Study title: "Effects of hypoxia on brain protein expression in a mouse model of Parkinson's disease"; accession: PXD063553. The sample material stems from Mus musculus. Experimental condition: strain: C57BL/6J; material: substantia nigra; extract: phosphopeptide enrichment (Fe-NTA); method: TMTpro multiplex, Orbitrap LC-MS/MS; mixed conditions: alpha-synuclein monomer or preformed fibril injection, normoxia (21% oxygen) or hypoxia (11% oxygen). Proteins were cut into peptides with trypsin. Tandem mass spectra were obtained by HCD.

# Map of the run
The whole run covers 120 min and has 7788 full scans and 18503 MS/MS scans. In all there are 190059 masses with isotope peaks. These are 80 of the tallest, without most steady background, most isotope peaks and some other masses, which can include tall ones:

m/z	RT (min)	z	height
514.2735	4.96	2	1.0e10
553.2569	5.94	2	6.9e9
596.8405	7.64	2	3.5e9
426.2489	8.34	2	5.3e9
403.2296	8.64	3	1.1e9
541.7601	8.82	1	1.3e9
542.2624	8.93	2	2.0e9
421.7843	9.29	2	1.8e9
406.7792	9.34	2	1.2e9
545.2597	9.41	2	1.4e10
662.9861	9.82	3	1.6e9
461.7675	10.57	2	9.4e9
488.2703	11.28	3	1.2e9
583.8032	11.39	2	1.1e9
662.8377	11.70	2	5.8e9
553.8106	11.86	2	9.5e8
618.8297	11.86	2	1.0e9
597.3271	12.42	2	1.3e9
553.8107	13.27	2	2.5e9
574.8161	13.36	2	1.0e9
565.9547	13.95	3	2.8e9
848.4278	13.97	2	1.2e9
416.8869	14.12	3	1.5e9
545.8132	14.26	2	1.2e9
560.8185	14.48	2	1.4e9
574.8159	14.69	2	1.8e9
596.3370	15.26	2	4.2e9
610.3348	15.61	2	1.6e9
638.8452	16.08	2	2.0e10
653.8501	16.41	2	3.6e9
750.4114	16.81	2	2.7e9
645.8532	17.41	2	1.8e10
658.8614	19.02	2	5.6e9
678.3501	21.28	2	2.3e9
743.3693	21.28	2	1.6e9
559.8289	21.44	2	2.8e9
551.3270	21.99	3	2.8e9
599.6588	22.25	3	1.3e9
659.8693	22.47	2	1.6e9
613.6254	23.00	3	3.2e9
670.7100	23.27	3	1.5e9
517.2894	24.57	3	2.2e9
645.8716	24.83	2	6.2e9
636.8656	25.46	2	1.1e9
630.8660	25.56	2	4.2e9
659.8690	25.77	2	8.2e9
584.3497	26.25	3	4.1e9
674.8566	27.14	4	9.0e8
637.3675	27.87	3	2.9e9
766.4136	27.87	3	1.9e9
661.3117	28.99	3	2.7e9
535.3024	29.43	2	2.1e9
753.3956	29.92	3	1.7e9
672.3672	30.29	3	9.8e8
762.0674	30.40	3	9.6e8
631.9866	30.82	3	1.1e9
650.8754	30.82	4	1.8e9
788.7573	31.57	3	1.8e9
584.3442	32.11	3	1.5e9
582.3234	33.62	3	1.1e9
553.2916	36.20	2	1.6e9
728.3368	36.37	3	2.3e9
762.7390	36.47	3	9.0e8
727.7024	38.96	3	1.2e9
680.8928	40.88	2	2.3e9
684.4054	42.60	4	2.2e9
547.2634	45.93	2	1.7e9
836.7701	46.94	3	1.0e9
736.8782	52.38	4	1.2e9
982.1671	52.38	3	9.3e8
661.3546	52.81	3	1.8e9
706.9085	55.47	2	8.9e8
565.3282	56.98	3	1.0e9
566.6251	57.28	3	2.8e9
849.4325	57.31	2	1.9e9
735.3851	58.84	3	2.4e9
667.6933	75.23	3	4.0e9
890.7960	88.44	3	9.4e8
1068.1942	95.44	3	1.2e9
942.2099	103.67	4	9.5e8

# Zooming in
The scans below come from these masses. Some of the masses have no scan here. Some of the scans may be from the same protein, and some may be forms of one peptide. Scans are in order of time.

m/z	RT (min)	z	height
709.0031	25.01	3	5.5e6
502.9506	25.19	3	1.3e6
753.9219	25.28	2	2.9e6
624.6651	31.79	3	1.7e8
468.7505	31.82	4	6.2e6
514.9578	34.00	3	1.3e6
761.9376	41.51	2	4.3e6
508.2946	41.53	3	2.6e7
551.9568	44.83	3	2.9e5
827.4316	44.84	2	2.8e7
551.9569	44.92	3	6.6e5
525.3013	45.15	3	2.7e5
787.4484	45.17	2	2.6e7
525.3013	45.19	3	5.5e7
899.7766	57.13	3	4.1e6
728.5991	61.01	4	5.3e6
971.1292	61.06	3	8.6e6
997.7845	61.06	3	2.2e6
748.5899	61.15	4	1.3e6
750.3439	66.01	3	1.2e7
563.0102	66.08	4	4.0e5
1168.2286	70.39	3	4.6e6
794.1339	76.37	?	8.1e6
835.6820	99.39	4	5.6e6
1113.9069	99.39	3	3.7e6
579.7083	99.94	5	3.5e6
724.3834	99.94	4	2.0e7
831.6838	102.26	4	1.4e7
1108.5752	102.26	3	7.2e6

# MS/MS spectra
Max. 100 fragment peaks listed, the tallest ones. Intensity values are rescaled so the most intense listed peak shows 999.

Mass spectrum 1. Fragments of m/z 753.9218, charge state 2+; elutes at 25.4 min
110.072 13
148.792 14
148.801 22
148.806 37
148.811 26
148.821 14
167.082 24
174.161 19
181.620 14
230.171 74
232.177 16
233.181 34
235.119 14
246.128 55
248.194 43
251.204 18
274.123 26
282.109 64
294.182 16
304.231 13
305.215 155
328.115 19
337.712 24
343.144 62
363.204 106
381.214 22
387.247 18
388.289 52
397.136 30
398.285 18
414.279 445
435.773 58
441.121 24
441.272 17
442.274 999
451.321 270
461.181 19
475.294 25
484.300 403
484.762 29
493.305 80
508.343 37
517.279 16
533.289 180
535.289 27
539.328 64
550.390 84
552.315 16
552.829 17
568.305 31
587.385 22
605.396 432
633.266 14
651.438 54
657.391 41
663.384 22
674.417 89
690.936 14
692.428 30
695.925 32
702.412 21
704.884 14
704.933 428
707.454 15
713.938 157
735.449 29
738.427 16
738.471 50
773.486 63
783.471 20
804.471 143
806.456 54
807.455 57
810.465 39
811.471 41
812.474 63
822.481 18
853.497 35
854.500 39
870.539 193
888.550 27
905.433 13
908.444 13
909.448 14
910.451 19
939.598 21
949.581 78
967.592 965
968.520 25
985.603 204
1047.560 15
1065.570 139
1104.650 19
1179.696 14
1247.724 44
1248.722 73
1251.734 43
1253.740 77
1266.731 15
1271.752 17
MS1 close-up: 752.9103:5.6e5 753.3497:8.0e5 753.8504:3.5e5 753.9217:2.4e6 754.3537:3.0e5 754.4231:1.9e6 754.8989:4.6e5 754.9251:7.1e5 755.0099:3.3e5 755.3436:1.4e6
Interpreted peaks: y1 +K(tmtpro) at 451.321; y2 +G at 508.343; y3 +P at 605.396; y6 +PVS(ph) at 968.520; y6^2 at 484.762; y7 +P at 1065.570; y7^2 at 533.289; b1 +(tmtpro)-H at 442.274; b2 +P at 539.328; b4 +PV at 735.449; y3-H2O at 587.385; y4-H3PO4 at 674.417; y4-H3PO4^2 at 337.712; y5-H3PO4 at 773.486; y5-H3PO4^2 at 387.247; y6-H3PO4 at 870.539; y6-H3PO4^2 at 435.773; y7-H3PO4 at 967.592; y7-H2O at 1047.560; y7-H3PO4^2 at 484.300; b5-H3PO4 at 804.471; a1 at 414.279; a4 at 707.454; parent-H3PO4^2 at 704.933; PPV internal at 294.182; PPVS(ph) internal at 461.181; immonium H at 110.072; whole tag at 305.215
ID: (tmtpro)-HPPVS(ph)PGK(tmtpro)
Certainty: 0.99

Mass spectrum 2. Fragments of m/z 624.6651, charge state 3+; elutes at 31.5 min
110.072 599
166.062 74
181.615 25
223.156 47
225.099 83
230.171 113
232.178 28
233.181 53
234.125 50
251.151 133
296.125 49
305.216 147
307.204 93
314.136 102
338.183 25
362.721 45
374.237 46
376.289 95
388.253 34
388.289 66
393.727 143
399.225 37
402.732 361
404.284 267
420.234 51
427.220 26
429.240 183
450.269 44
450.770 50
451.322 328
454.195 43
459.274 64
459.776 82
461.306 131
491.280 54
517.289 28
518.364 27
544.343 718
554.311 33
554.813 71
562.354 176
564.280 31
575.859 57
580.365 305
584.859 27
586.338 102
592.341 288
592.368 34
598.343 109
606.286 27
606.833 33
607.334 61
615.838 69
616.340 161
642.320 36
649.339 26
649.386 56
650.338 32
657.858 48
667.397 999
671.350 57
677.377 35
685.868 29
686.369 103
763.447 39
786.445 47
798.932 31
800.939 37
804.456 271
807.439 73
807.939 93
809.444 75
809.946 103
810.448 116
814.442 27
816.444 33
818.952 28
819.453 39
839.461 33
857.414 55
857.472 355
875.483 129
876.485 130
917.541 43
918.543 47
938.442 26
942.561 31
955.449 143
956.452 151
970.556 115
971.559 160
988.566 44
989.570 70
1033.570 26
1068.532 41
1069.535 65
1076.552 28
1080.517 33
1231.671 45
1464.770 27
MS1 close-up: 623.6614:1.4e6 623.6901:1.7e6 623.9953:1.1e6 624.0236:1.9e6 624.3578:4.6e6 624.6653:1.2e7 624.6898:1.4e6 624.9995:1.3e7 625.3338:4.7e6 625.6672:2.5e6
Interpreted peaks: y1 +K(tmtpro) at 451.322; y2 +E at 580.365; y3 +S at 667.397; y4 +H at 804.456; y4^2 at 402.732; y5 +I at 917.541; y5^2 at 459.274; y8^2 +PTD at 615.838; b1 +(tmtpro)-V at 404.284; b2 +G at 461.306; b3 +T(ph) at 642.320; b6 +PTD at 955.449; b7 +I at 1068.532; y2-H2O at 562.354; y3-H2O at 649.386; y4-H2O at 786.445; y4-H2O^2 at 393.727; y5-H2O^2 at 450.269; y8-H2O^2 at 606.833; y10-H3PO4^2 at 685.868; b3-H3PO4 at 544.343; b6-H3PO4 at 857.472; b7-H3PO4 at 970.556; b8-H3PO4^2 at 554.311; a1 at 376.289; IH-CO internal at 223.156; HS internal at 225.099; IH internal at 251.151; PTD-H2O internal at 296.125; PTD internal at 314.136; IHS internal at 338.183; PTDI internal at 427.220; PTDIH internal at 564.280; immonium H at 110.072; whole tag at 305.216; y5-H2O^2 iso1 at 450.770; y5 iso1 at 918.543; b6 iso1 at 956.452
ID: (tmtpro)-VGT(ph)PTDIHSEK(tmtpro)
Certainty: 0.98

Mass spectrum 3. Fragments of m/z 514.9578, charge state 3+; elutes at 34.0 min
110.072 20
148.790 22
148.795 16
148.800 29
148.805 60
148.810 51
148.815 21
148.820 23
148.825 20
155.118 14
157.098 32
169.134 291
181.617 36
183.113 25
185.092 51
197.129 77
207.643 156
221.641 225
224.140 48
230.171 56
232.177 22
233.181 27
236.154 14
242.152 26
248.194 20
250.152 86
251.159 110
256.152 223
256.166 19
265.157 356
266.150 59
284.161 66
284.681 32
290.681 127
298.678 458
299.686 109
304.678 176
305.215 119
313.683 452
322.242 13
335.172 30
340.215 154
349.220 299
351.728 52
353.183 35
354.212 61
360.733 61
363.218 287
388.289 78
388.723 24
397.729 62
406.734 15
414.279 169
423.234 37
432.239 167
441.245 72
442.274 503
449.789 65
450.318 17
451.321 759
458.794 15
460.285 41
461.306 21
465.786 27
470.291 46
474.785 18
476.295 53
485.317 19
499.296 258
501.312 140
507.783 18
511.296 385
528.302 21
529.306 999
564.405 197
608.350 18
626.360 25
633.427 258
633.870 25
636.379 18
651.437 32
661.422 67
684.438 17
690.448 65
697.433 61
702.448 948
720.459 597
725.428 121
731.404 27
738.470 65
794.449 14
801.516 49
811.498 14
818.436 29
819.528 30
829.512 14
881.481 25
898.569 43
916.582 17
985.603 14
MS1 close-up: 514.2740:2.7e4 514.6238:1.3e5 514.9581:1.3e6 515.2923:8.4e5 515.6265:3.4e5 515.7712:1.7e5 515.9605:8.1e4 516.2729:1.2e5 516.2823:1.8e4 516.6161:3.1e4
Interpreted peaks: y1 +K(tmtpro) at 451.321; y2 +L at 564.405; y3 +S(ph) at 731.404; y4 +S at 818.436; y6^2 +PV at 507.783; b1 +(tmtpro)-H at 442.274; b1^2 at 221.641; b2 +S at 529.306; b2^2 at 265.157; b3 +P at 626.360; b3^2 at 313.683; b4 +V at 725.428; b4^2 at 363.218; b5^2 +S at 406.734; y3-H3PO4 at 633.427; y4-H3PO4 at 720.459; y4-H3PO4^2 at 360.733; y5-H3PO4 at 819.528; y6-H3PO4 at 916.582; y6-H3PO4^2 at 458.794; b2-H2O at 511.296; b2-H2O^2 at 256.152; b3-H2O at 608.350; b3-H2O^2 at 304.678; b4-H2O^2 at 354.212; b5-H2O at 794.449; b5-H2O^2 at 397.729; b6-H3PO4 at 881.481; b6-H3PO4^2 at 441.245; a1 at 414.279; a2 at 501.312; a4 at 697.433; SP-CO internal at 157.098; PV-CO internal at 169.134; SP internal at 185.092; PV internal at 197.129; SPV-H2O internal at 266.150; SPV internal at 284.161; immonium H at 110.072; whole tag at 305.215
ID: (tmtpro)-HSPVSS(ph)LK(tmtpro)
Certainty: 0.90
Alternatives: (tmtpro)-HSPVS(ph)SLK(tmtpro) (confidence 0.10)
Positional isomers that this scan does not fully resolve.

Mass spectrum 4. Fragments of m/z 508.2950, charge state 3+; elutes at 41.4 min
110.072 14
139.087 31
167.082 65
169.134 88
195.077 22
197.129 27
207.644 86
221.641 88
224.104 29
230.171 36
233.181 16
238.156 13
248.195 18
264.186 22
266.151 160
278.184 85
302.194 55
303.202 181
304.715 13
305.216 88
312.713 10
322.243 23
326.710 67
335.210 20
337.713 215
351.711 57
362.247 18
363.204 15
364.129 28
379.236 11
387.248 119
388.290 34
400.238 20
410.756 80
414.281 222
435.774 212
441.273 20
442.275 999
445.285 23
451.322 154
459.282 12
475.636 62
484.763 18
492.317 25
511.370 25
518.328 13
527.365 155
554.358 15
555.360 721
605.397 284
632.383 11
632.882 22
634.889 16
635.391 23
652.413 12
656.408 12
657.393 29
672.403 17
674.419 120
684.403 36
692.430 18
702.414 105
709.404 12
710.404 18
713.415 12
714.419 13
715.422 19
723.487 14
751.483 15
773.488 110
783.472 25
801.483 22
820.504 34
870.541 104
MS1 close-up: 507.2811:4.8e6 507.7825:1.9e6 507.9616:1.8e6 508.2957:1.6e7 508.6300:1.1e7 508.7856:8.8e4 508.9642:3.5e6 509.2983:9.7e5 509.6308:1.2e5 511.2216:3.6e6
Interpreted peaks: y1 +K(tmtpro) at 451.322; y3 +PG at 605.397; y3^2 at 303.202; y6^2 +PVS(ph) at 484.763; b1 +(tmtpro)-H at 442.275; b1^2 at 221.641; b2 +L at 555.360; b2^2 at 278.184; b3 +P at 652.413; b3^2 at 326.710; b4 +V at 751.483; y4-H3PO4 at 674.419; y4-H3PO4^2 at 337.713; y5-H3PO4 at 773.488; y5-H3PO4^2 at 387.248; y6-H3PO4 at 870.541; y6-H3PO4^2 at 435.774; y7-H3PO4^2 at 492.317; b5-H3PO4 at 820.504; b5-H3PO4^2 at 410.756; b6-H3PO4^2 at 459.282; a1 at 414.281; a2 at 527.365; a4 at 723.487; parent-H3PO4^3 at 475.636; PV-CO internal at 169.134; PV internal at 197.129; PVS(ph) internal at 364.129; immonium H at 110.072; whole tag at 305.216
ID: (tmtpro)-HLPVS(ph)PGK(tmtpro)
Certainty: 0.99

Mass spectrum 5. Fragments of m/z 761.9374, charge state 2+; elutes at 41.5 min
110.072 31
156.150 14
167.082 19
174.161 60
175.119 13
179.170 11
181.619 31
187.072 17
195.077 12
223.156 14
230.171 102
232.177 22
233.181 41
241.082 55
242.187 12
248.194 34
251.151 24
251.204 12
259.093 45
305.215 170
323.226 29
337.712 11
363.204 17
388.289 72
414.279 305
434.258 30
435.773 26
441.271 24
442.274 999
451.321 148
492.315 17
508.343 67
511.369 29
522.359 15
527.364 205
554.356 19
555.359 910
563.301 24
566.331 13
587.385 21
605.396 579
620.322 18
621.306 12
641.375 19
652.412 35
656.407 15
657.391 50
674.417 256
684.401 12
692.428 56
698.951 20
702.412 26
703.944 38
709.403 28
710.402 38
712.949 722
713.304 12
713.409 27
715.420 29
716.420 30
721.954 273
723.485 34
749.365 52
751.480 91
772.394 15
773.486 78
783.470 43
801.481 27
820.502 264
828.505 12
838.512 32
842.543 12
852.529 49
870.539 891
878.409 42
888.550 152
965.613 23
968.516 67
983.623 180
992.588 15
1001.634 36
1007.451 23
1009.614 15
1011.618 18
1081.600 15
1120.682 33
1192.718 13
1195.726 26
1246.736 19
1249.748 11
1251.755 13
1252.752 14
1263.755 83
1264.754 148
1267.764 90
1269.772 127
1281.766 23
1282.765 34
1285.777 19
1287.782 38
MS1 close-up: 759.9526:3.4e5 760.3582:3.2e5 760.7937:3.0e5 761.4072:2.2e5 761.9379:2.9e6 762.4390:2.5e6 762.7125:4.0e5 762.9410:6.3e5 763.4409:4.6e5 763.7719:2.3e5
Same neutral mass as scan 4, in a different charge state and at about the same time. Recurring here: that scan's b1, b2, b3, b4, y1 and y3.
Interpreted peaks: y1 +K(tmtpro) at 451.321; y2 +G at 508.343; y3 +P at 605.396; y4 +S(ph) at 772.394; y6 +PV at 968.516; y7 +L at 1081.600; b1 +(tmtpro)-H at 442.274; b2 +L at 555.359; b3 +P at 652.412; b4 +V at 751.480; y3-H2O at 587.385; y4-H3PO4 at 674.417; y4-H3PO4^2 at 337.712; y5-H3PO4 at 773.486; y6-H3PO4 at 870.539; y6-H3PO4^2 at 435.773; y7-H3PO4 at 983.623; y7-H3PO4^2 at 492.315; b5-H3PO4 at 820.502; a1 at 414.279; a2 at 527.364; a4 at 723.485; parent-H3PO4^2 at 712.949; immonium H at 110.072; whole tag at 305.215
ID: (tmtpro)-HLPVS(ph)PGK(tmtpro)
Certainty: 0.99

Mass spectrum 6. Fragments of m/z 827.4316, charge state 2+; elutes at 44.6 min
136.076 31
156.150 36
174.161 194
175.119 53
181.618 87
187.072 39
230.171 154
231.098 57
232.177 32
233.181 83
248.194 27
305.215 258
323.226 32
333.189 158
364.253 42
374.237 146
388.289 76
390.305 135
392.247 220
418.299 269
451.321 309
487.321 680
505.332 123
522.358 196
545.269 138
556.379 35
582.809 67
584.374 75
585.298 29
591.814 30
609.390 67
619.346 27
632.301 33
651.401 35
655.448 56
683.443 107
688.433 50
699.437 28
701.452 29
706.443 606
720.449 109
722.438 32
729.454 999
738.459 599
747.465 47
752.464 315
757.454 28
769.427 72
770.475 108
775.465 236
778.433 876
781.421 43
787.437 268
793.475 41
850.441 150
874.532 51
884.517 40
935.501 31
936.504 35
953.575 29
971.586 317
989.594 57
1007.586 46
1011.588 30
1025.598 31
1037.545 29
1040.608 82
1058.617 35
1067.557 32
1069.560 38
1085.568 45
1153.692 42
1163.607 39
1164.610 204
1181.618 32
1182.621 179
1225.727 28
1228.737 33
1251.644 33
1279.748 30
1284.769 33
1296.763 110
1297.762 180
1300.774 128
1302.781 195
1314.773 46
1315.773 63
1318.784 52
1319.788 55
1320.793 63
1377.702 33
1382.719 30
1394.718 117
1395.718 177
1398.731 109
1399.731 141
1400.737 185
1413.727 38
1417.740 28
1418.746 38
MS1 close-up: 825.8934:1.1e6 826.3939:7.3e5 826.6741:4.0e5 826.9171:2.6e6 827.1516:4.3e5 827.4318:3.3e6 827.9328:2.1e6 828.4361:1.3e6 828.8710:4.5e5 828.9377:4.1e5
Interpreted peaks: y1 +K(tmtpro) at 451.321; y2 +A at 522.358; y3 +S at 609.390; y4 +P at 706.443; y7 +PVS(ph) at 1069.560; b1 +(tmtpro)-L at 418.299; b2 +S(ph) at 585.298; b4 +PV at 781.421; y2-NH3 at 505.332; y4-H2O at 688.433; y5-H3PO4 at 775.465; y6-H3PO4 at 874.532; y7-H3PO4 at 971.586; b2-H3PO4 at 487.321; b3-H3PO4 at 584.374; b4-H3PO4 at 683.443; b5-H3PO4 at 850.441; a1 at 390.305; whole tag at 305.215
ID: (tmtpro)-LS(ph)PVS(ph)PSAK(tmtpro)
Certainty: 0.99

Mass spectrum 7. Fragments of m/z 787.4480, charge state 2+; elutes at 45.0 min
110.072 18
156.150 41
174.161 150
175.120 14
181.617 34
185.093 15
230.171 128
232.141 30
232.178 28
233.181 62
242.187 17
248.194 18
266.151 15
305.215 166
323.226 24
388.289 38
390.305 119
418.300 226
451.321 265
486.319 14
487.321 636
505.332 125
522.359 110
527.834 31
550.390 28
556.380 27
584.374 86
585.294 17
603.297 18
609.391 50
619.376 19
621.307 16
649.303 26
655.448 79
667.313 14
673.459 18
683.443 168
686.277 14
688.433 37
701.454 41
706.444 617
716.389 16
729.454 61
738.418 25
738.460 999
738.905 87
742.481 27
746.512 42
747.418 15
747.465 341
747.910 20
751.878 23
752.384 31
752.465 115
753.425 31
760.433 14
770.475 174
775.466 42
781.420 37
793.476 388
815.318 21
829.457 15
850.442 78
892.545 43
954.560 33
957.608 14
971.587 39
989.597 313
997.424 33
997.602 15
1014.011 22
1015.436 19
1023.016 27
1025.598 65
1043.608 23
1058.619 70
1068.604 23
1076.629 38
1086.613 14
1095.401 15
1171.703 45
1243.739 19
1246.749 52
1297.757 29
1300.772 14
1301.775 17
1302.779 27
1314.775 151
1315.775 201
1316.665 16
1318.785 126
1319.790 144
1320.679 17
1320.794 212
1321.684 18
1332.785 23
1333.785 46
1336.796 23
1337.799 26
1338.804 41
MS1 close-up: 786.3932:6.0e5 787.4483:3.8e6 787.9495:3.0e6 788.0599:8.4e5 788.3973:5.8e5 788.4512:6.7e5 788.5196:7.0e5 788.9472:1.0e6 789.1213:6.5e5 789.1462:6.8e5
Against scan 6, this peptide measures about 79.97 Da lighter. The peaks in common include scan 6's b1, b2, b4, y1, y2, y3 and y4. Moved by the same mass: scan 6's y7 to 989.597.
Interpreted peaks: y1 +K(tmtpro) at 451.321; y2 +A at 522.359; y3 +S at 609.391; y4 +P at 706.444; y5 +S at 793.476; y6 +V at 892.545; y7 +P at 989.597; b1 +(tmtpro)-L at 418.300; b2 +S(ph) at 585.294; b4 +PV at 781.420; y2-NH3 at 505.332; y4-H2O at 688.433; y5-H2O at 775.466; y7-H2O at 971.587; y8-H3PO4 at 1058.619; b2-H3PO4 at 487.321; b3-H3PO4 at 584.374; b4-H3PO4 at 683.443; b5-H3PO4 at 770.475; b5-H2O at 850.442; b7-H3PO4 at 954.560; b8-H3PO4 at 1025.598; a1 at 390.305; a4 at 753.425; parent-H3PO4^2 at 738.460; SP internal at 185.093; whole tag at 305.215
ID: (tmtpro)-LS(ph)PVSPSAK(tmtpro)
Certainty: 0.99

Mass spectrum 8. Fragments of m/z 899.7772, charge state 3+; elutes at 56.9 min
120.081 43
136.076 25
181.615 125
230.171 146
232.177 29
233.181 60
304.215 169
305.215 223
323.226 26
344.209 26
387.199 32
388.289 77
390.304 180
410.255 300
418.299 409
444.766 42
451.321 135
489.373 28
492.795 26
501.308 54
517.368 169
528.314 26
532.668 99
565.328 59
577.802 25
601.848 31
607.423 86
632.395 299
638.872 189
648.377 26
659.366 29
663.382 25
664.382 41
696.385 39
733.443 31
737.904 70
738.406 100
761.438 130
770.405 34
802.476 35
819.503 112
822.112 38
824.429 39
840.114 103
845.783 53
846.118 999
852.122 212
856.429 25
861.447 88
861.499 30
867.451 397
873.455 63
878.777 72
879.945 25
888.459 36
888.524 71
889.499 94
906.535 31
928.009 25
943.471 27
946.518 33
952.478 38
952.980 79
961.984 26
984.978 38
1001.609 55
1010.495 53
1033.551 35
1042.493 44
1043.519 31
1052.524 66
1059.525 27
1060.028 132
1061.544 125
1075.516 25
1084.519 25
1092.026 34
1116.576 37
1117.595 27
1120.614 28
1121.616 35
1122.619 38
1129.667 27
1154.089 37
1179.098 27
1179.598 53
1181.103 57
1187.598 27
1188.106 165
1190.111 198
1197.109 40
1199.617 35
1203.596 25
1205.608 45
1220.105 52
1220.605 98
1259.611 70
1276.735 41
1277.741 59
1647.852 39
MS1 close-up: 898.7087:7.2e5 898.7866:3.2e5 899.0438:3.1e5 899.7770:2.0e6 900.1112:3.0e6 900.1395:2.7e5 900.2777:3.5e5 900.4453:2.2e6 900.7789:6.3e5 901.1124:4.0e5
Interpreted peaks: y1 +K(tmtpro) at 451.321; y2 +R at 607.423; y2^2 at 304.215; y4 +PD at 819.503; y4^2 at 410.255; b1 +(tmtpro)-I at 418.299; b2 +V at 517.368; b3 +D at 632.395; b4 +E at 761.438; b5 +Q at 889.499; b6 +G at 946.518; b7 +D at 1061.544; y4-NH3 at 802.476; y5-H3PO4 at 888.524; y5-H3PO4^2 at 444.766; y6-H3PO4 at 1001.609; y6-H3PO4^2 at 501.308; y7-H3PO4 at 1129.667; y8-H3PO4 at 1276.735; y8-H3PO4^2 at 638.872; y9-H3PO4^2 at 696.385; b9-CH4SO at 1259.611; a1 at 390.304; a2 at 489.373; a4 at 733.443; a5 at 861.499; a7 at 1033.551; immonium F at 120.081; whole tag at 305.215; y8-H3PO4 iso1 at 1277.741
ID: (tmtpro)-IVDEQGDM(ox)DFQIS(ph)PDRK(tmtpro)
Certainty: 0.99

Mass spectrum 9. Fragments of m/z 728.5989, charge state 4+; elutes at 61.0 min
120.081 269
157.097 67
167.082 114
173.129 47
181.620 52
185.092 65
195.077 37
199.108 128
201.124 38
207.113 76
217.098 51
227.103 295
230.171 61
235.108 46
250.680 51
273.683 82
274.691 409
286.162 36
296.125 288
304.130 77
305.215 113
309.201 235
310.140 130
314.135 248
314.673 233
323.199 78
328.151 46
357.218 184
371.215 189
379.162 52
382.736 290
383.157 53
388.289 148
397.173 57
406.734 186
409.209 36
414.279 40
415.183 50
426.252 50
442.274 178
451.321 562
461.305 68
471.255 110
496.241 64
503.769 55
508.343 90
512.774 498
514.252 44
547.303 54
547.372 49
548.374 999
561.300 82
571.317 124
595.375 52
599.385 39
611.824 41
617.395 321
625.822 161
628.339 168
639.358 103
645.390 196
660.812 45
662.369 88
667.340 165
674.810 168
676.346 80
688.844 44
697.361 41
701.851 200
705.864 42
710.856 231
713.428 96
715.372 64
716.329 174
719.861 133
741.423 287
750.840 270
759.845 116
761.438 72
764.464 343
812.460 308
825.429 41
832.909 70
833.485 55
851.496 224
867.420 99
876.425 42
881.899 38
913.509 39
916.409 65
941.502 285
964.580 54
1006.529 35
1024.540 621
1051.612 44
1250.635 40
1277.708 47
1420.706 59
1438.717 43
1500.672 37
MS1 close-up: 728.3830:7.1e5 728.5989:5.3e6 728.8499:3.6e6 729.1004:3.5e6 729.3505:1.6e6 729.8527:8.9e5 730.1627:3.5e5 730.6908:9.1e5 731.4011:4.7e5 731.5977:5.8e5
Interpreted peaks: y1 +K(tmtpro) at 451.321; y2 +P at 548.374; y2^2 at 274.691; y3 +S(ph) at 715.372; b1 +(tmtpro)-H at 442.274; b2 +E at 571.317; b2^2 at 286.162; b3 +G at 628.339; b3^2 at 314.673; b4 +L at 741.423; b4^2 at 371.215; b5 +A at 812.460; b5^2 at 406.734; b6 +E at 941.502; b6^2 at 471.255; b9^2 +T(ph)PE at 674.810; b13^2 at 881.899; y3-H3PO4 at 617.395; y3-H2O at 697.361; y3-H3PO4^2 at 309.201; y4-H3PO4 at 764.464; y4-H3PO4^2 at 382.736; y5-H3PO4 at 851.496; y5-H3PO4^2 at 426.252; y6-H3PO4 at 964.580; y7-H3PO4 at 1051.612; y9-H3PO4 at 1277.708; y9-H3PO4^2 at 639.358; b7-H3PO4 at 1024.540; b7-H3PO4^2 at 512.774; b8-H3PO4^2 at 561.300; b9-H3PO4 at 1250.635; b9-H3PO4^2 at 625.822; b10-H3PO4^2 at 676.346; b10-H2O^2 at 716.329; b11-H3PO4 at 1438.717; b11-H3PO4^2 at 719.861; b11-H2O^2 at 759.845; b13-H3PO4^2 at 832.909; b14-H3PO4^2 at 876.425; b14-H2O^2 at 916.409; a1 at 414.279; a4 at 713.428; a6 at 913.509; SP-CO internal at 157.097; SP-H2O internal at 167.082; SL-CO internal at 173.129; SP internal at 185.092; PE-CO internal at 199.108; SL internal at 201.124; SF-CO internal at 207.113; SF-H2O internal at 217.098; PE internal at 227.103; SF internal at 235.108; SPE-H2O internal at 296.125; PET-H2O internal at 310.140; SPE internal at 314.135; PET internal at 328.151; PETS internal at 415.183; PESLS internal at 514.252; immonium F at 120.081; whole tag at 305.215
ID: (tmtpro)-HEGLAET(ph)PETSPESLSFS(ph)PK(tmtpro)
Certainty: 0.99

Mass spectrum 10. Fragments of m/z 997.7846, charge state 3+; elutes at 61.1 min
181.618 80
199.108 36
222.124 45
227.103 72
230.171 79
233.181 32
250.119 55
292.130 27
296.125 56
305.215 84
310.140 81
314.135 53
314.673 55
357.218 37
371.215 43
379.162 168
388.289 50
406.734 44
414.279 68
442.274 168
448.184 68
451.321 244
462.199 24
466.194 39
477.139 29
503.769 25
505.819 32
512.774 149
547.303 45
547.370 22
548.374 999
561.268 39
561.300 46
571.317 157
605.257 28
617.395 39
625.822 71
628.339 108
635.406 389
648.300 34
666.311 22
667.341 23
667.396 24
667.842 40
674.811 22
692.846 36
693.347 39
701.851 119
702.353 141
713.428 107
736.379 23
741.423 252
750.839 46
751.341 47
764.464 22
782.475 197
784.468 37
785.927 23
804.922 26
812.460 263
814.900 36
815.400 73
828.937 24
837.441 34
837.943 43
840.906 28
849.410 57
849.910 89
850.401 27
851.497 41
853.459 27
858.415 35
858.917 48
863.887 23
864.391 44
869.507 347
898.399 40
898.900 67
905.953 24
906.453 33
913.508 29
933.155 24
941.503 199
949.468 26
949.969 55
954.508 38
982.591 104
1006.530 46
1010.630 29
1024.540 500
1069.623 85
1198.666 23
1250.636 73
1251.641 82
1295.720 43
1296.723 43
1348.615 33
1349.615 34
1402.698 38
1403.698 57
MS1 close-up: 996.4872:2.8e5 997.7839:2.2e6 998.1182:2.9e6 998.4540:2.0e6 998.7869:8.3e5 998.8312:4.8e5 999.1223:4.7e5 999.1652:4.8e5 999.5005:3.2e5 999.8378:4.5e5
Compared with scan 9, the neutral mass is about 79.97 Da heavier. Recurring here: that scan's b4, b4^2, b5, b5^2, b6, b9^2, y1 and y2.
Interpreted peaks: y1 +K(tmtpro) at 451.321; y2 +P at 548.374; y3 +S at 635.406; y4 +F at 782.475; y5 +S at 869.507; y6 +L at 982.591; y7 +S at 1069.623; y8 +E at 1198.666; y9 +P at 1295.720; b1 +(tmtpro)-H at 442.274; b2 +E at 571.317; b3 +G at 628.339; b3^2 at 314.673; b4 +L at 741.423; b4^2 at 371.215; b5 +A at 812.460; b5^2 at 406.734; b6 +E at 941.503; b9 +T(ph)PE at 1348.615; b9^2 at 674.811; y3-H2O at 617.395; y4-H2O at 764.464; y5-H2O at 851.497; b7-H3PO4 at 1024.540; b7-H3PO4^2 at 512.774; b8-H3PO4^2 at 561.300; b9-H3PO4 at 1250.636; b9-H3PO4^2 at 625.822; a1 at 414.279; a4 at 713.428; a5 at 784.468; a6 at 913.508; PE-CO internal at 199.108; PE internal at 227.103; PES-H2O internal at 296.125; PES internal at 314.135; whole tag at 305.215; b9-H3PO4 iso1 at 1251.641; y9 iso1 at 1296.723; b9 iso1 at 1349.615
ID: (tmtpro)-HEGLAET(ph)PET(ph)S(ph)PESLSFSPK(tmtpro)
Certainty: 0.99

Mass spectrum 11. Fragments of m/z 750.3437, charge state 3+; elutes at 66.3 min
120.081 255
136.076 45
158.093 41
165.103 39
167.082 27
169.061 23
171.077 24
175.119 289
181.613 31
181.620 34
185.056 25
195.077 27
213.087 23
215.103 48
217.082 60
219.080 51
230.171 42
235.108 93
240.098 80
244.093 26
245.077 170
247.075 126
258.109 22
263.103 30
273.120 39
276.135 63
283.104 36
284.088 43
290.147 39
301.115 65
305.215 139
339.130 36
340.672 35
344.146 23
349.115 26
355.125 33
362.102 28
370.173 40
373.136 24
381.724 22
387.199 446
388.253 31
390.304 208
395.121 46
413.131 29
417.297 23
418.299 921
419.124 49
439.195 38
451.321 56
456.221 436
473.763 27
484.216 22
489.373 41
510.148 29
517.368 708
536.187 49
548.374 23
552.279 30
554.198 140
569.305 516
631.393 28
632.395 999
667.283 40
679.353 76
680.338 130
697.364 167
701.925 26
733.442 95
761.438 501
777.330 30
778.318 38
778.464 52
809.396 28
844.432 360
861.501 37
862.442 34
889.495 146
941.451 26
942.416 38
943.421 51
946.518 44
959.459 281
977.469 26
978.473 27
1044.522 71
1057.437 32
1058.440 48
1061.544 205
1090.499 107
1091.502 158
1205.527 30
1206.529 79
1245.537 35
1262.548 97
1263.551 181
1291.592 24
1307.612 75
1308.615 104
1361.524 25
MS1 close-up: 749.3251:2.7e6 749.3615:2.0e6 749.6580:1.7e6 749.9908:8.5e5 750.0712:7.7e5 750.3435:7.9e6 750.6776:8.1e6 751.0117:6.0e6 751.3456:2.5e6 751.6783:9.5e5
Compared with scan 8, the neutral mass is about 448.30 Da lighter. The peaks in common include scan 8's b1, b2, b3, b4, b5, b6 and b7.
Interpreted peaks: y1 +R at 175.119; y2 +D at 290.147; y3 +P at 387.199; y4 +S(ph) at 554.198; y5 +I at 667.283; y7 +FQ at 942.416; y8 +D at 1057.437; b1 +(tmtpro)-I at 418.299; b2 +V at 517.368; b3 +D at 632.395; b4 +E at 761.438; b5 +Q at 889.495; b6 +G at 946.518; b7 +D at 1061.544; b9 +MD at 1307.612; y1-NH3 at 158.093; y2-NH3 at 273.120; y3-NH3 at 370.173; y4-H3PO4 at 456.221; y4-H2O at 536.187; y5-H3PO4 at 569.305; y6-H3PO4 at 697.364; y6-H2O at 777.330; y6-NH3 at 778.318; y7-H3PO4 at 844.432; y8-H3PO4 at 959.459; y9-H3PO4 at 1090.499; y10-H3PO4 at 1205.527; y11-H3PO4 at 1262.548; b7-NH3 at 1044.522; a1 at 390.304; a2 at 489.373; a4 at 733.442; a5 at 861.501; PD internal at 213.087; VD internal at 215.103; DE-CO internal at 217.082; DM-CO internal at 219.080; DF-CO internal at 235.108; EQ-H2O internal at 240.098; DE internal at 245.077; DM internal at 247.075; EQ internal at 258.109; DF internal at 263.103; FQ internal at 276.135; QGD internal at 301.115; VDE internal at 344.146; DEQ-H2O internal at 355.125; DMD internal at 362.102; DEQ internal at 373.136; GDMD internal at 419.124; immonium F at 120.081; whole tag at 305.215; b9 iso1 at 1308.615
ID: (tmtpro)-IVDEQGDMDFQIS(ph)PDR
Certainty: 0.99

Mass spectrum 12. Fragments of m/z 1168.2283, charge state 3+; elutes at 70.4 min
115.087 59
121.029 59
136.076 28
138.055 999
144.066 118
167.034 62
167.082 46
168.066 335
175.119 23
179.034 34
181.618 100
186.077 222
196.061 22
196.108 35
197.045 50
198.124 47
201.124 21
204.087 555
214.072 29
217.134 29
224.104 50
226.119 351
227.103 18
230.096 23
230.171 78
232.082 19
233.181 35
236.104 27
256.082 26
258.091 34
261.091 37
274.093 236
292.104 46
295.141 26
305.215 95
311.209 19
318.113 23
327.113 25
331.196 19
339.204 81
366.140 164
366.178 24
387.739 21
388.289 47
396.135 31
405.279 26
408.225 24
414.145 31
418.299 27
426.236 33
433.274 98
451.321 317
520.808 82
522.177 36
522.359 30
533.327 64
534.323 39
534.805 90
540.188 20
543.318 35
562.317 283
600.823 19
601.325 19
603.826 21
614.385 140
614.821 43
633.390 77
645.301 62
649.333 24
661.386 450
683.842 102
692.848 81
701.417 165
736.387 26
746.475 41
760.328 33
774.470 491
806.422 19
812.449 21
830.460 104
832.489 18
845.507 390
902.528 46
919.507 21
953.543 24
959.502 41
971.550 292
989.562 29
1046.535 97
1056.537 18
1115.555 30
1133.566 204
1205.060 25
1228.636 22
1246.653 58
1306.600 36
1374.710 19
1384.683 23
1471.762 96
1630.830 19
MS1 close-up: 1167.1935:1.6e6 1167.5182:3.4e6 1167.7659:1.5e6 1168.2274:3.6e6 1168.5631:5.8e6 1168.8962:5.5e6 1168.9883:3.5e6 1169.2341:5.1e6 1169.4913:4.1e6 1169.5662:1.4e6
Interpreted peaks: y1 +K(tmtpro) at 451.321; y2 +Y at 614.385; y3 +S at 701.417; y4 +E at 830.460; y5 +E at 959.502; y6 +S at 1046.535; y7 +S at 1133.566; y8 +I at 1246.653; y9 +Q at 1374.710; y10 +P at 1471.762; y10^2 at 736.387; b1 +(tmtpro)-Q at 433.274; b2 +E at 562.317; b3 +V at 661.386; b4 +I at 774.470; b5 +A at 845.507; b6 +G at 902.528; y4-H2O at 812.449; y7-H2O at 1115.555; y8-H2O^2 at 614.821; y12-H2O^2 at 806.422; b7-H3PO4 at 971.550; b9-H3PO4 at 1228.636; a1 at 405.279; a2 at 534.323; a3 at 633.390; a4 at 746.475; MEG internal at 318.113; PQI internal at 339.204; PQIS internal at 426.236; immonium Y at 136.076; whole tag at 305.215
ID: (tmtpro)-QEVIAGS(ph)PC(cam)SSLMEGTPQISSEESYK(tmtpro)
Certainty: 0.95

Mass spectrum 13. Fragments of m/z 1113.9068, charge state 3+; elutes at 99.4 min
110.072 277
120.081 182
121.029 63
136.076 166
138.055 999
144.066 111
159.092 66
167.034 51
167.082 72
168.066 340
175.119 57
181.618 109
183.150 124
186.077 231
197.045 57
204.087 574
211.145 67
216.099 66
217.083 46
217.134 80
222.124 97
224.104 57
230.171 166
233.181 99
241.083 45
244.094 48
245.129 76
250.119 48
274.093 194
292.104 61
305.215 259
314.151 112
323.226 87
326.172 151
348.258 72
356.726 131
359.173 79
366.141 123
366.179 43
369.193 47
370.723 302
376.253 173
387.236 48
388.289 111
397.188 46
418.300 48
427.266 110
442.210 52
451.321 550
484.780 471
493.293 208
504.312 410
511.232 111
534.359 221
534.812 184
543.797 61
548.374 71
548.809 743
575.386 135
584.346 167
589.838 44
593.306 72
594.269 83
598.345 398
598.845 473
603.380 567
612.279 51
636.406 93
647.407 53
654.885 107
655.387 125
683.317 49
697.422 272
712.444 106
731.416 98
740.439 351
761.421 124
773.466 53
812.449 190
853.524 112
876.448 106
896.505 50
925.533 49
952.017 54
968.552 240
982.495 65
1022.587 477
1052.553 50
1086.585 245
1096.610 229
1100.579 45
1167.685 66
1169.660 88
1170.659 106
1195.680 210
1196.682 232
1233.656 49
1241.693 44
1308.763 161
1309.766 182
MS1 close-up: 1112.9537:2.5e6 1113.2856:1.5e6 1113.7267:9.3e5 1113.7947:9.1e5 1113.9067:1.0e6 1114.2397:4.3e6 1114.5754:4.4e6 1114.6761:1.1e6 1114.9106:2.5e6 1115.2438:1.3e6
Interpreted peaks: y1 +K(tmtpro) at 451.321; y3 +YM(ox) at 761.421; y4 +D at 876.448; y6 +PL at 1086.585; y6^2 at 543.797; y7 +F at 1233.656; b1 +(tmtpro)-A at 376.253; b2 +Q at 504.312; b3 +V at 603.380; b4 +H at 740.439; b4^2 at 370.723; b5 +L at 853.524; b5^2 at 427.266; b6 +D at 968.552; b6^2 at 484.780; b7 +Q at 1096.610; b7^2 at 548.809; b8 +V at 1195.680; b9 +I at 1308.763; b9^2 at 654.885; y2-CH4SO at 534.359; y3-CH4SO at 697.422; y4-CH4SO at 812.449; y5-CH4SO at 925.533; y6-CH4SO at 1022.587; y7-CH4SO at 1169.660; a1 at 348.258; a3 at 575.386; a4 at 712.444; a8 at 1167.685; PL-CO internal at 183.150; PL internal at 211.145; NT internal at 216.099; PF-CO internal at 217.134; DQ internal at 244.094; PF internal at 245.129; PLD internal at 326.172; PFN internal at 359.173; HLD internal at 366.179; immonium H at 110.072; immonium F at 120.081; immonium Y at 136.076; whole tag at 305.215; b9^2 iso1 at 655.387; y7-CH4SO iso1 at 1170.659; b8 iso1 at 1196.682; b9 iso1 at 1309.766
ID: (tmtpro)-AQVHLDQVITS(ph)PFNTAFPLDYM(ox)K(tmtpro)
Certainty: 0.85
Alternatives: (tmtpro)-AQVHLDQVITSPFNT(ph)AFPLDYM(ox)K(tmtpro) (confidence 0.10); (tmtpro)-AQVHLDQVIT(ph)SPFNTAFPLDYM(ox)K(tmtpro) (confidence 0.05)
Positional isomers that this scan does not fully resolve.

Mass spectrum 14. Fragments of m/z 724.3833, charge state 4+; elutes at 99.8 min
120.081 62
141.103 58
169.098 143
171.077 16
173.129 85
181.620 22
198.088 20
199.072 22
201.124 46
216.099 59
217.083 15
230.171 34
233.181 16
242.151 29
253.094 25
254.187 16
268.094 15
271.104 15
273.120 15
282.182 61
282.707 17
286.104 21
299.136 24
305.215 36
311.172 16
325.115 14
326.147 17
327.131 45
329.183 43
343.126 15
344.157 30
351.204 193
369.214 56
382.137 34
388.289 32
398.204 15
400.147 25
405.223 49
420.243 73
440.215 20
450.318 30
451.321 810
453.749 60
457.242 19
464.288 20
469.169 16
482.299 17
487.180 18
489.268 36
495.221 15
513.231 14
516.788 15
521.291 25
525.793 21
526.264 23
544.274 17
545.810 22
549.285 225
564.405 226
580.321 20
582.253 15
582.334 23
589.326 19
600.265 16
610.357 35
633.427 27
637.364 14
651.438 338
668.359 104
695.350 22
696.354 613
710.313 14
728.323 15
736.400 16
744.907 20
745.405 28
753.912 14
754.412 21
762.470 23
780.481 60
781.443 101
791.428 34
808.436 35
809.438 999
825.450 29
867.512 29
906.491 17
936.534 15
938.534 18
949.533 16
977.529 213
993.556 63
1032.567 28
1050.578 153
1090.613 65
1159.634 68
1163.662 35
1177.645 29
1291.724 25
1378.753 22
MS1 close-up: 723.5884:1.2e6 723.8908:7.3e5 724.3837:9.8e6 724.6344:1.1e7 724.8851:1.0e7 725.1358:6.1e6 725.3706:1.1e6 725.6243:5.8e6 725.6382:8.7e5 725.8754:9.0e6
Interpreted peaks: y1 +K(tmtpro) at 451.321; y2 +L at 564.405; y2^2 at 282.707; y3 +S at 651.438; y4 +E at 780.481; y5 +S at 867.512; y11^2 at 695.350; b1 +(tmtpro)-D at 420.243; b2 +E at 549.285; b3 +F at 696.354; b4 +L at 809.438; b5 +P at 906.491; b6 +A at 977.529; b7 +L at 1090.613; b8 +S at 1177.645; y3-H2O at 633.427; y4-H2O at 762.470; y6-H3PO4 at 936.534; y7-H3PO4 at 993.556; y8-H3PO4 at 1050.578; y8-H3PO4^2 at 525.793; y9-H3PO4 at 1163.662; y9-H3PO4^2 at 582.334; y11-H3PO4 at 1291.724; y12-H3PO4 at 1378.753; y13-H3PO4^2 at 753.912; b4-H2O at 791.428; b8-H2O at 1159.634; a2 at 521.291; a3 at 668.359; a4 at 781.443; a6 at 949.533; PA-CO internal at 141.103; PA internal at 169.098; LS-CO internal at 173.129; QS-H2O internal at 198.088; SE-H2O internal at 199.072; LS internal at 201.124; QS internal at 216.099; SE internal at 217.083; LQ internal at 242.151; QSG internal at 273.120; LPA internal at 282.182; SLQ-H2O internal at 311.172; SLQ internal at 329.183; QSGA internal at 344.157; PALS internal at 369.214; PALSL internal at 482.299; PALSLQ internal at 610.357; immonium F at 120.081; whole tag at 305.215; y13-H3PO4^2 iso1 at 754.412
ID: (tmtpro)-DEFLPALSLQSGALGGS(ph)SESLK(tmtpro)
Certainty: 0.90
Alternatives: (tmtpro)-DEFLPALSLQSGALGGSS(ph)ESLK(tmtpro) (confidence 0.05)
Positional isomers that this scan does not fully resolve.

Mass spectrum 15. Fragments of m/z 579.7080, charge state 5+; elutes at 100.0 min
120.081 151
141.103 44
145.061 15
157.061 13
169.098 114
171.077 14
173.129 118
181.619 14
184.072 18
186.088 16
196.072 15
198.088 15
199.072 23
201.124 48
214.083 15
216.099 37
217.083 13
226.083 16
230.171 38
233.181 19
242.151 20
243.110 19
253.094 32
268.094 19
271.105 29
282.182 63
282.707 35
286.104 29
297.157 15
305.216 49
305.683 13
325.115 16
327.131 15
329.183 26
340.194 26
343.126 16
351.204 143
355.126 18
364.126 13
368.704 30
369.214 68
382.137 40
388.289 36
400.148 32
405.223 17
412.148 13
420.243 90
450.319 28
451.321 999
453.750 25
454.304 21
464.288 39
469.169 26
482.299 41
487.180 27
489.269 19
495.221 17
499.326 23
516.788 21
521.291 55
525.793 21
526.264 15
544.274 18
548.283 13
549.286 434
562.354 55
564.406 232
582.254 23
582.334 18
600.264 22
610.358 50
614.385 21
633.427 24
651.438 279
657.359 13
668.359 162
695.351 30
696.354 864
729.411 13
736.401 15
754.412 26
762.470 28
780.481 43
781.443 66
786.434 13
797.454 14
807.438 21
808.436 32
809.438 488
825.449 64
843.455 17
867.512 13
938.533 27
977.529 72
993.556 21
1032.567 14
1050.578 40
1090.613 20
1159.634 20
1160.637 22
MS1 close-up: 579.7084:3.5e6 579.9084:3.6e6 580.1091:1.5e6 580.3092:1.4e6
The same neutral mass as scan 14, at another charge and at about the same time. The peaks in common include that scan's b7, y1, y2, y2^2, y3, y4, y5 and y11^2.
Interpreted peaks: y1 +K(tmtpro) at 451.321; y2 +L at 564.406; y2^2 at 282.707; y3 +S at 651.438; y4 +E at 780.481; y5 +S at 867.512; y11^2 at 695.351; b1 +(tmtpro)-D at 420.243; b2 +E at 549.286; b3 +F at 696.354; b4 +L at 809.438; b6 +PA at 977.529; b7 +L at 1090.613; y3-H2O at 633.427; y4-H2O at 762.470; y7-H3PO4 at 993.556; y8-H3PO4 at 1050.578; y8-H3PO4^2 at 525.793; y9-H3PO4^2 at 582.334; b8-H2O at 1159.634; a2 at 521.291; a3 at 668.359; a4 at 781.443; PA-CO internal at 141.103; SG internal at 145.061; PA internal at 169.098; LS-CO internal at 173.129; QS-H2O internal at 198.088; SE-H2O internal at 199.072; LS internal at 201.124; QS internal at 216.099; SE internal at 217.083; LQ internal at 242.151; LPA internal at 282.182; SLQ internal at 329.183; PALS internal at 369.214; PALSL internal at 482.299; PALSLQ internal at 610.358; immonium F at 120.081; whole tag at 305.216; b8-H2O iso1 at 1160.637
ID: (tmtpro)-DEFLPALSLQSGALGGS(ph)SESLK(tmtpro)
Certainty: 0.85
Alternatives: (tmtpro)-DEFLPALSLQSGALGGSS(ph)ESLK(tmtpro) (confidence 0.05)
Positional isomers that this scan does not fully resolve.

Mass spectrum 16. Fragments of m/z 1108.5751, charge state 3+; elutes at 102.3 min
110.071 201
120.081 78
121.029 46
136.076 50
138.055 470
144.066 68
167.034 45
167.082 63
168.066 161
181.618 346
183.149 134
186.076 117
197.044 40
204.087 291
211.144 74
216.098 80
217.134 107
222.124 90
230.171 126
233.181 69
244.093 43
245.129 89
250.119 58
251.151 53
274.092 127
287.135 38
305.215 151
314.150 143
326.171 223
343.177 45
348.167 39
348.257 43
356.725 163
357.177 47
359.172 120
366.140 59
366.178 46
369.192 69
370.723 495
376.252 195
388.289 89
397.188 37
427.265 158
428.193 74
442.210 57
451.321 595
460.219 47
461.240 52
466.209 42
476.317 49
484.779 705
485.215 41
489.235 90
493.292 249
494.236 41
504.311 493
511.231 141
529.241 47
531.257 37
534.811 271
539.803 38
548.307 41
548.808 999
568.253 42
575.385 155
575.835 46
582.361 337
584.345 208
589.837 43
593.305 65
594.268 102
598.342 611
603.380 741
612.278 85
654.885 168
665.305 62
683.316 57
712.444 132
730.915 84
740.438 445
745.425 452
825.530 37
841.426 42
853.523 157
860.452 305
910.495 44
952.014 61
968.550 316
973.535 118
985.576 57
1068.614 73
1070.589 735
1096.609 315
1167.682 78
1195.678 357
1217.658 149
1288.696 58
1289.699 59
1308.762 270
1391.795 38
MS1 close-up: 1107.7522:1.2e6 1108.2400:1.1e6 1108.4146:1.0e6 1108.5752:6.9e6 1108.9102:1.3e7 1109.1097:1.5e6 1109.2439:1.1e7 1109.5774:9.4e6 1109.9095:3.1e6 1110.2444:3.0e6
Against scan 13, this peptide measures about 16.00 Da lighter. Recurring here: scan 13's b6, b6^2, b7, b7^2, b8, b9, b9^2 and y1. Moved by the same mass: scan 13's y3 to 745.425, y4 to 860.452, y6 to 1070.589, y7 to 1217.658.
Interpreted peaks: y1 +K(tmtpro) at 451.321; y2 +M at 582.361; y3 +Y at 745.425; y4 +D at 860.452; y5 +L at 973.535; y6 +P at 1070.589; y7 +F at 1217.658; y8 +A at 1288.696; b1 +(tmtpro)-A at 376.252; b2 +Q at 504.311; b3 +V at 603.380; b4 +H at 740.438; b4^2 at 370.723; b5 +L at 853.523; b5^2 at 427.265; b6 +D at 968.550; b6^2 at 484.779; b7 +Q at 1096.609; b7^2 at 548.808; b8 +V at 1195.678; b8^2 at 598.342; b9 +I at 1308.762; b9^2 at 654.885; b7-H2O^2 at 539.803; b10-H2O at 1391.795; a1 at 348.257; a2 at 476.317; a3 at 575.385; a4 at 712.444; a5 at 825.530; a7 at 1068.614; a8 at 1167.682; PL-CO internal at 183.149; PL internal at 211.144; NT internal at 216.098; PF-CO internal at 217.134; DQ internal at 244.093; PF internal at 245.129; HL internal at 251.151; NTA internal at 287.135; PLD internal at 326.171; LDQ internal at 357.177; PFN internal at 359.172; HLD internal at 366.178; PFNT internal at 460.219; PLDY internal at 489.235; HLDQ internal at 494.236; PFNTA internal at 531.257; immonium H at 110.071; immonium F at 120.081; immonium Y at 136.076; whole tag at 305.215; y8 iso1 at 1289.699
ID: (tmtpro)-AQVHLDQVITS(ph)PFNTAFPLDYMK(tmtpro)
Certainty: 0.85
Alternatives: (tmtpro)-AQVHLDQVIT(ph)SPFNTAFPLDYMK(tmtpro) (confidence 0.05); (tmtpro)-AQVHLDQVITSPFNT(ph)AFPLDYMK(tmtpro) (confidence 0.05)
Positional isomers that this scan does not fully resolve.

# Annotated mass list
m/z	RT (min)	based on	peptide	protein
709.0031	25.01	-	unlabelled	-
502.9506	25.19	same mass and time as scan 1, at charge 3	(tmtpro)-HPPVS(ph)PGK(tmtpro)	Ank2
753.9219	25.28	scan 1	(tmtpro)-HPPVS(ph)PGK(tmtpro)	Ank2
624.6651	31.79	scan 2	(tmtpro)-VGT(ph)PTDIHSEK(tmtpro)	Ank2
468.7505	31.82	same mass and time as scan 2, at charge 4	(tmtpro)-VGT(ph)PTDIHSEK(tmtpro)	Ank2
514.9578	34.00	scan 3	(tmtpro)-HSPVSS(ph)LK(tmtpro) (site uncertain)	Ank2
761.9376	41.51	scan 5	(tmtpro)-HLPVS(ph)PGK(tmtpro)	Ank2
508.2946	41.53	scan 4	(tmtpro)-HLPVS(ph)PGK(tmtpro)	Ank2
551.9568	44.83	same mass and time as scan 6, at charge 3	(tmtpro)-LS(ph)PVS(ph)PSAK(tmtpro)	Ank2
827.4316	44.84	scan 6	(tmtpro)-LS(ph)PVS(ph)PSAK(tmtpro)	Ank2
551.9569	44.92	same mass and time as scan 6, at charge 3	(tmtpro)-LS(ph)PVS(ph)PSAK(tmtpro)	Ank2
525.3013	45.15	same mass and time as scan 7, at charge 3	(tmtpro)-LS(ph)PVSPSAK(tmtpro)	Ank2
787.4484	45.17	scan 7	(tmtpro)-LS(ph)PVSPSAK(tmtpro)	Ank2
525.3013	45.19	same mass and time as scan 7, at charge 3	(tmtpro)-LS(ph)PVSPSAK(tmtpro)	Ank2
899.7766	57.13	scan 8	(tmtpro)-IVDEQGDM(ox)DFQIS(ph)PDRK(tmtpro)	Ank2
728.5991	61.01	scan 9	(tmtpro)-HEGLAET(ph)PETSPESLSFS(ph)PK(tmtpro)	Ank2
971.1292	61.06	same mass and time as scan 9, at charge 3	(tmtpro)-HEGLAET(ph)PETSPESLSFS(ph)PK(tmtpro)	Ank2
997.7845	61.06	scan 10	(tmtpro)-HEGLAET(ph)PET(ph)S(ph)PESLSFSPK(tmtpro)	Ank2
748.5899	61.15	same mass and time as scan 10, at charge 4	(tmtpro)-HEGLAET(ph)PET(ph)S(ph)PESLSFSPK(tmtpro)	Ank2
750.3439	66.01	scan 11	(tmtpro)-IVDEQGDMDFQIS(ph)PDR	Ank2
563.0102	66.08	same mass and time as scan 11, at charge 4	(tmtpro)-IVDEQGDMDFQIS(ph)PDR	Ank2
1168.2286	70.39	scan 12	(tmtpro)-QEVIAGS(ph)PC(cam)SSLMEGTPQISSEESYK(tmtpro)	Ank2
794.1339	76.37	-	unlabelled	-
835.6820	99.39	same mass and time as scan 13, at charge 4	(tmtpro)-AQVHLDQVITS(ph)PFNTAFPLDYM(ox)K(tmtpro) (site uncertain)	Ank2
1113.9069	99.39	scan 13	(tmtpro)-AQVHLDQVITS(ph)PFNTAFPLDYM(ox)K(tmtpro) (site uncertain)	Ank2
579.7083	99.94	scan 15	(tmtpro)-DEFLPALSLQSGALGGS(ph)SESLK(tmtpro) (site uncertain)	Ank2
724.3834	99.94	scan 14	(tmtpro)-DEFLPALSLQSGALGGS(ph)SESLK(tmtpro) (site uncertain)	Ank2
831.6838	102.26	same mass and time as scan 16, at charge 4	(tmtpro)-AQVHLDQVITS(ph)PFNTAFPLDYMK(tmtpro) (site uncertain)	Ank2
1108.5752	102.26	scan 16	(tmtpro)-AQVHLDQVITS(ph)PFNTAFPLDYMK(tmtpro) (site uncertain)	Ank2

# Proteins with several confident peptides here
- Scans 1, 2, 3, 4, 5, 6, 7, 8, 9, 10, 11, 12, 13, 14, 15 and 16: 11 peptides of Ankyrin-2 (Ank2, Q8C8R3). These scans cover residues 1815-1823, 1850-1857, 1885-1892, 1921-1928, 2078-2094, 2125-2215 and 2230-2240 of its 3898 residues.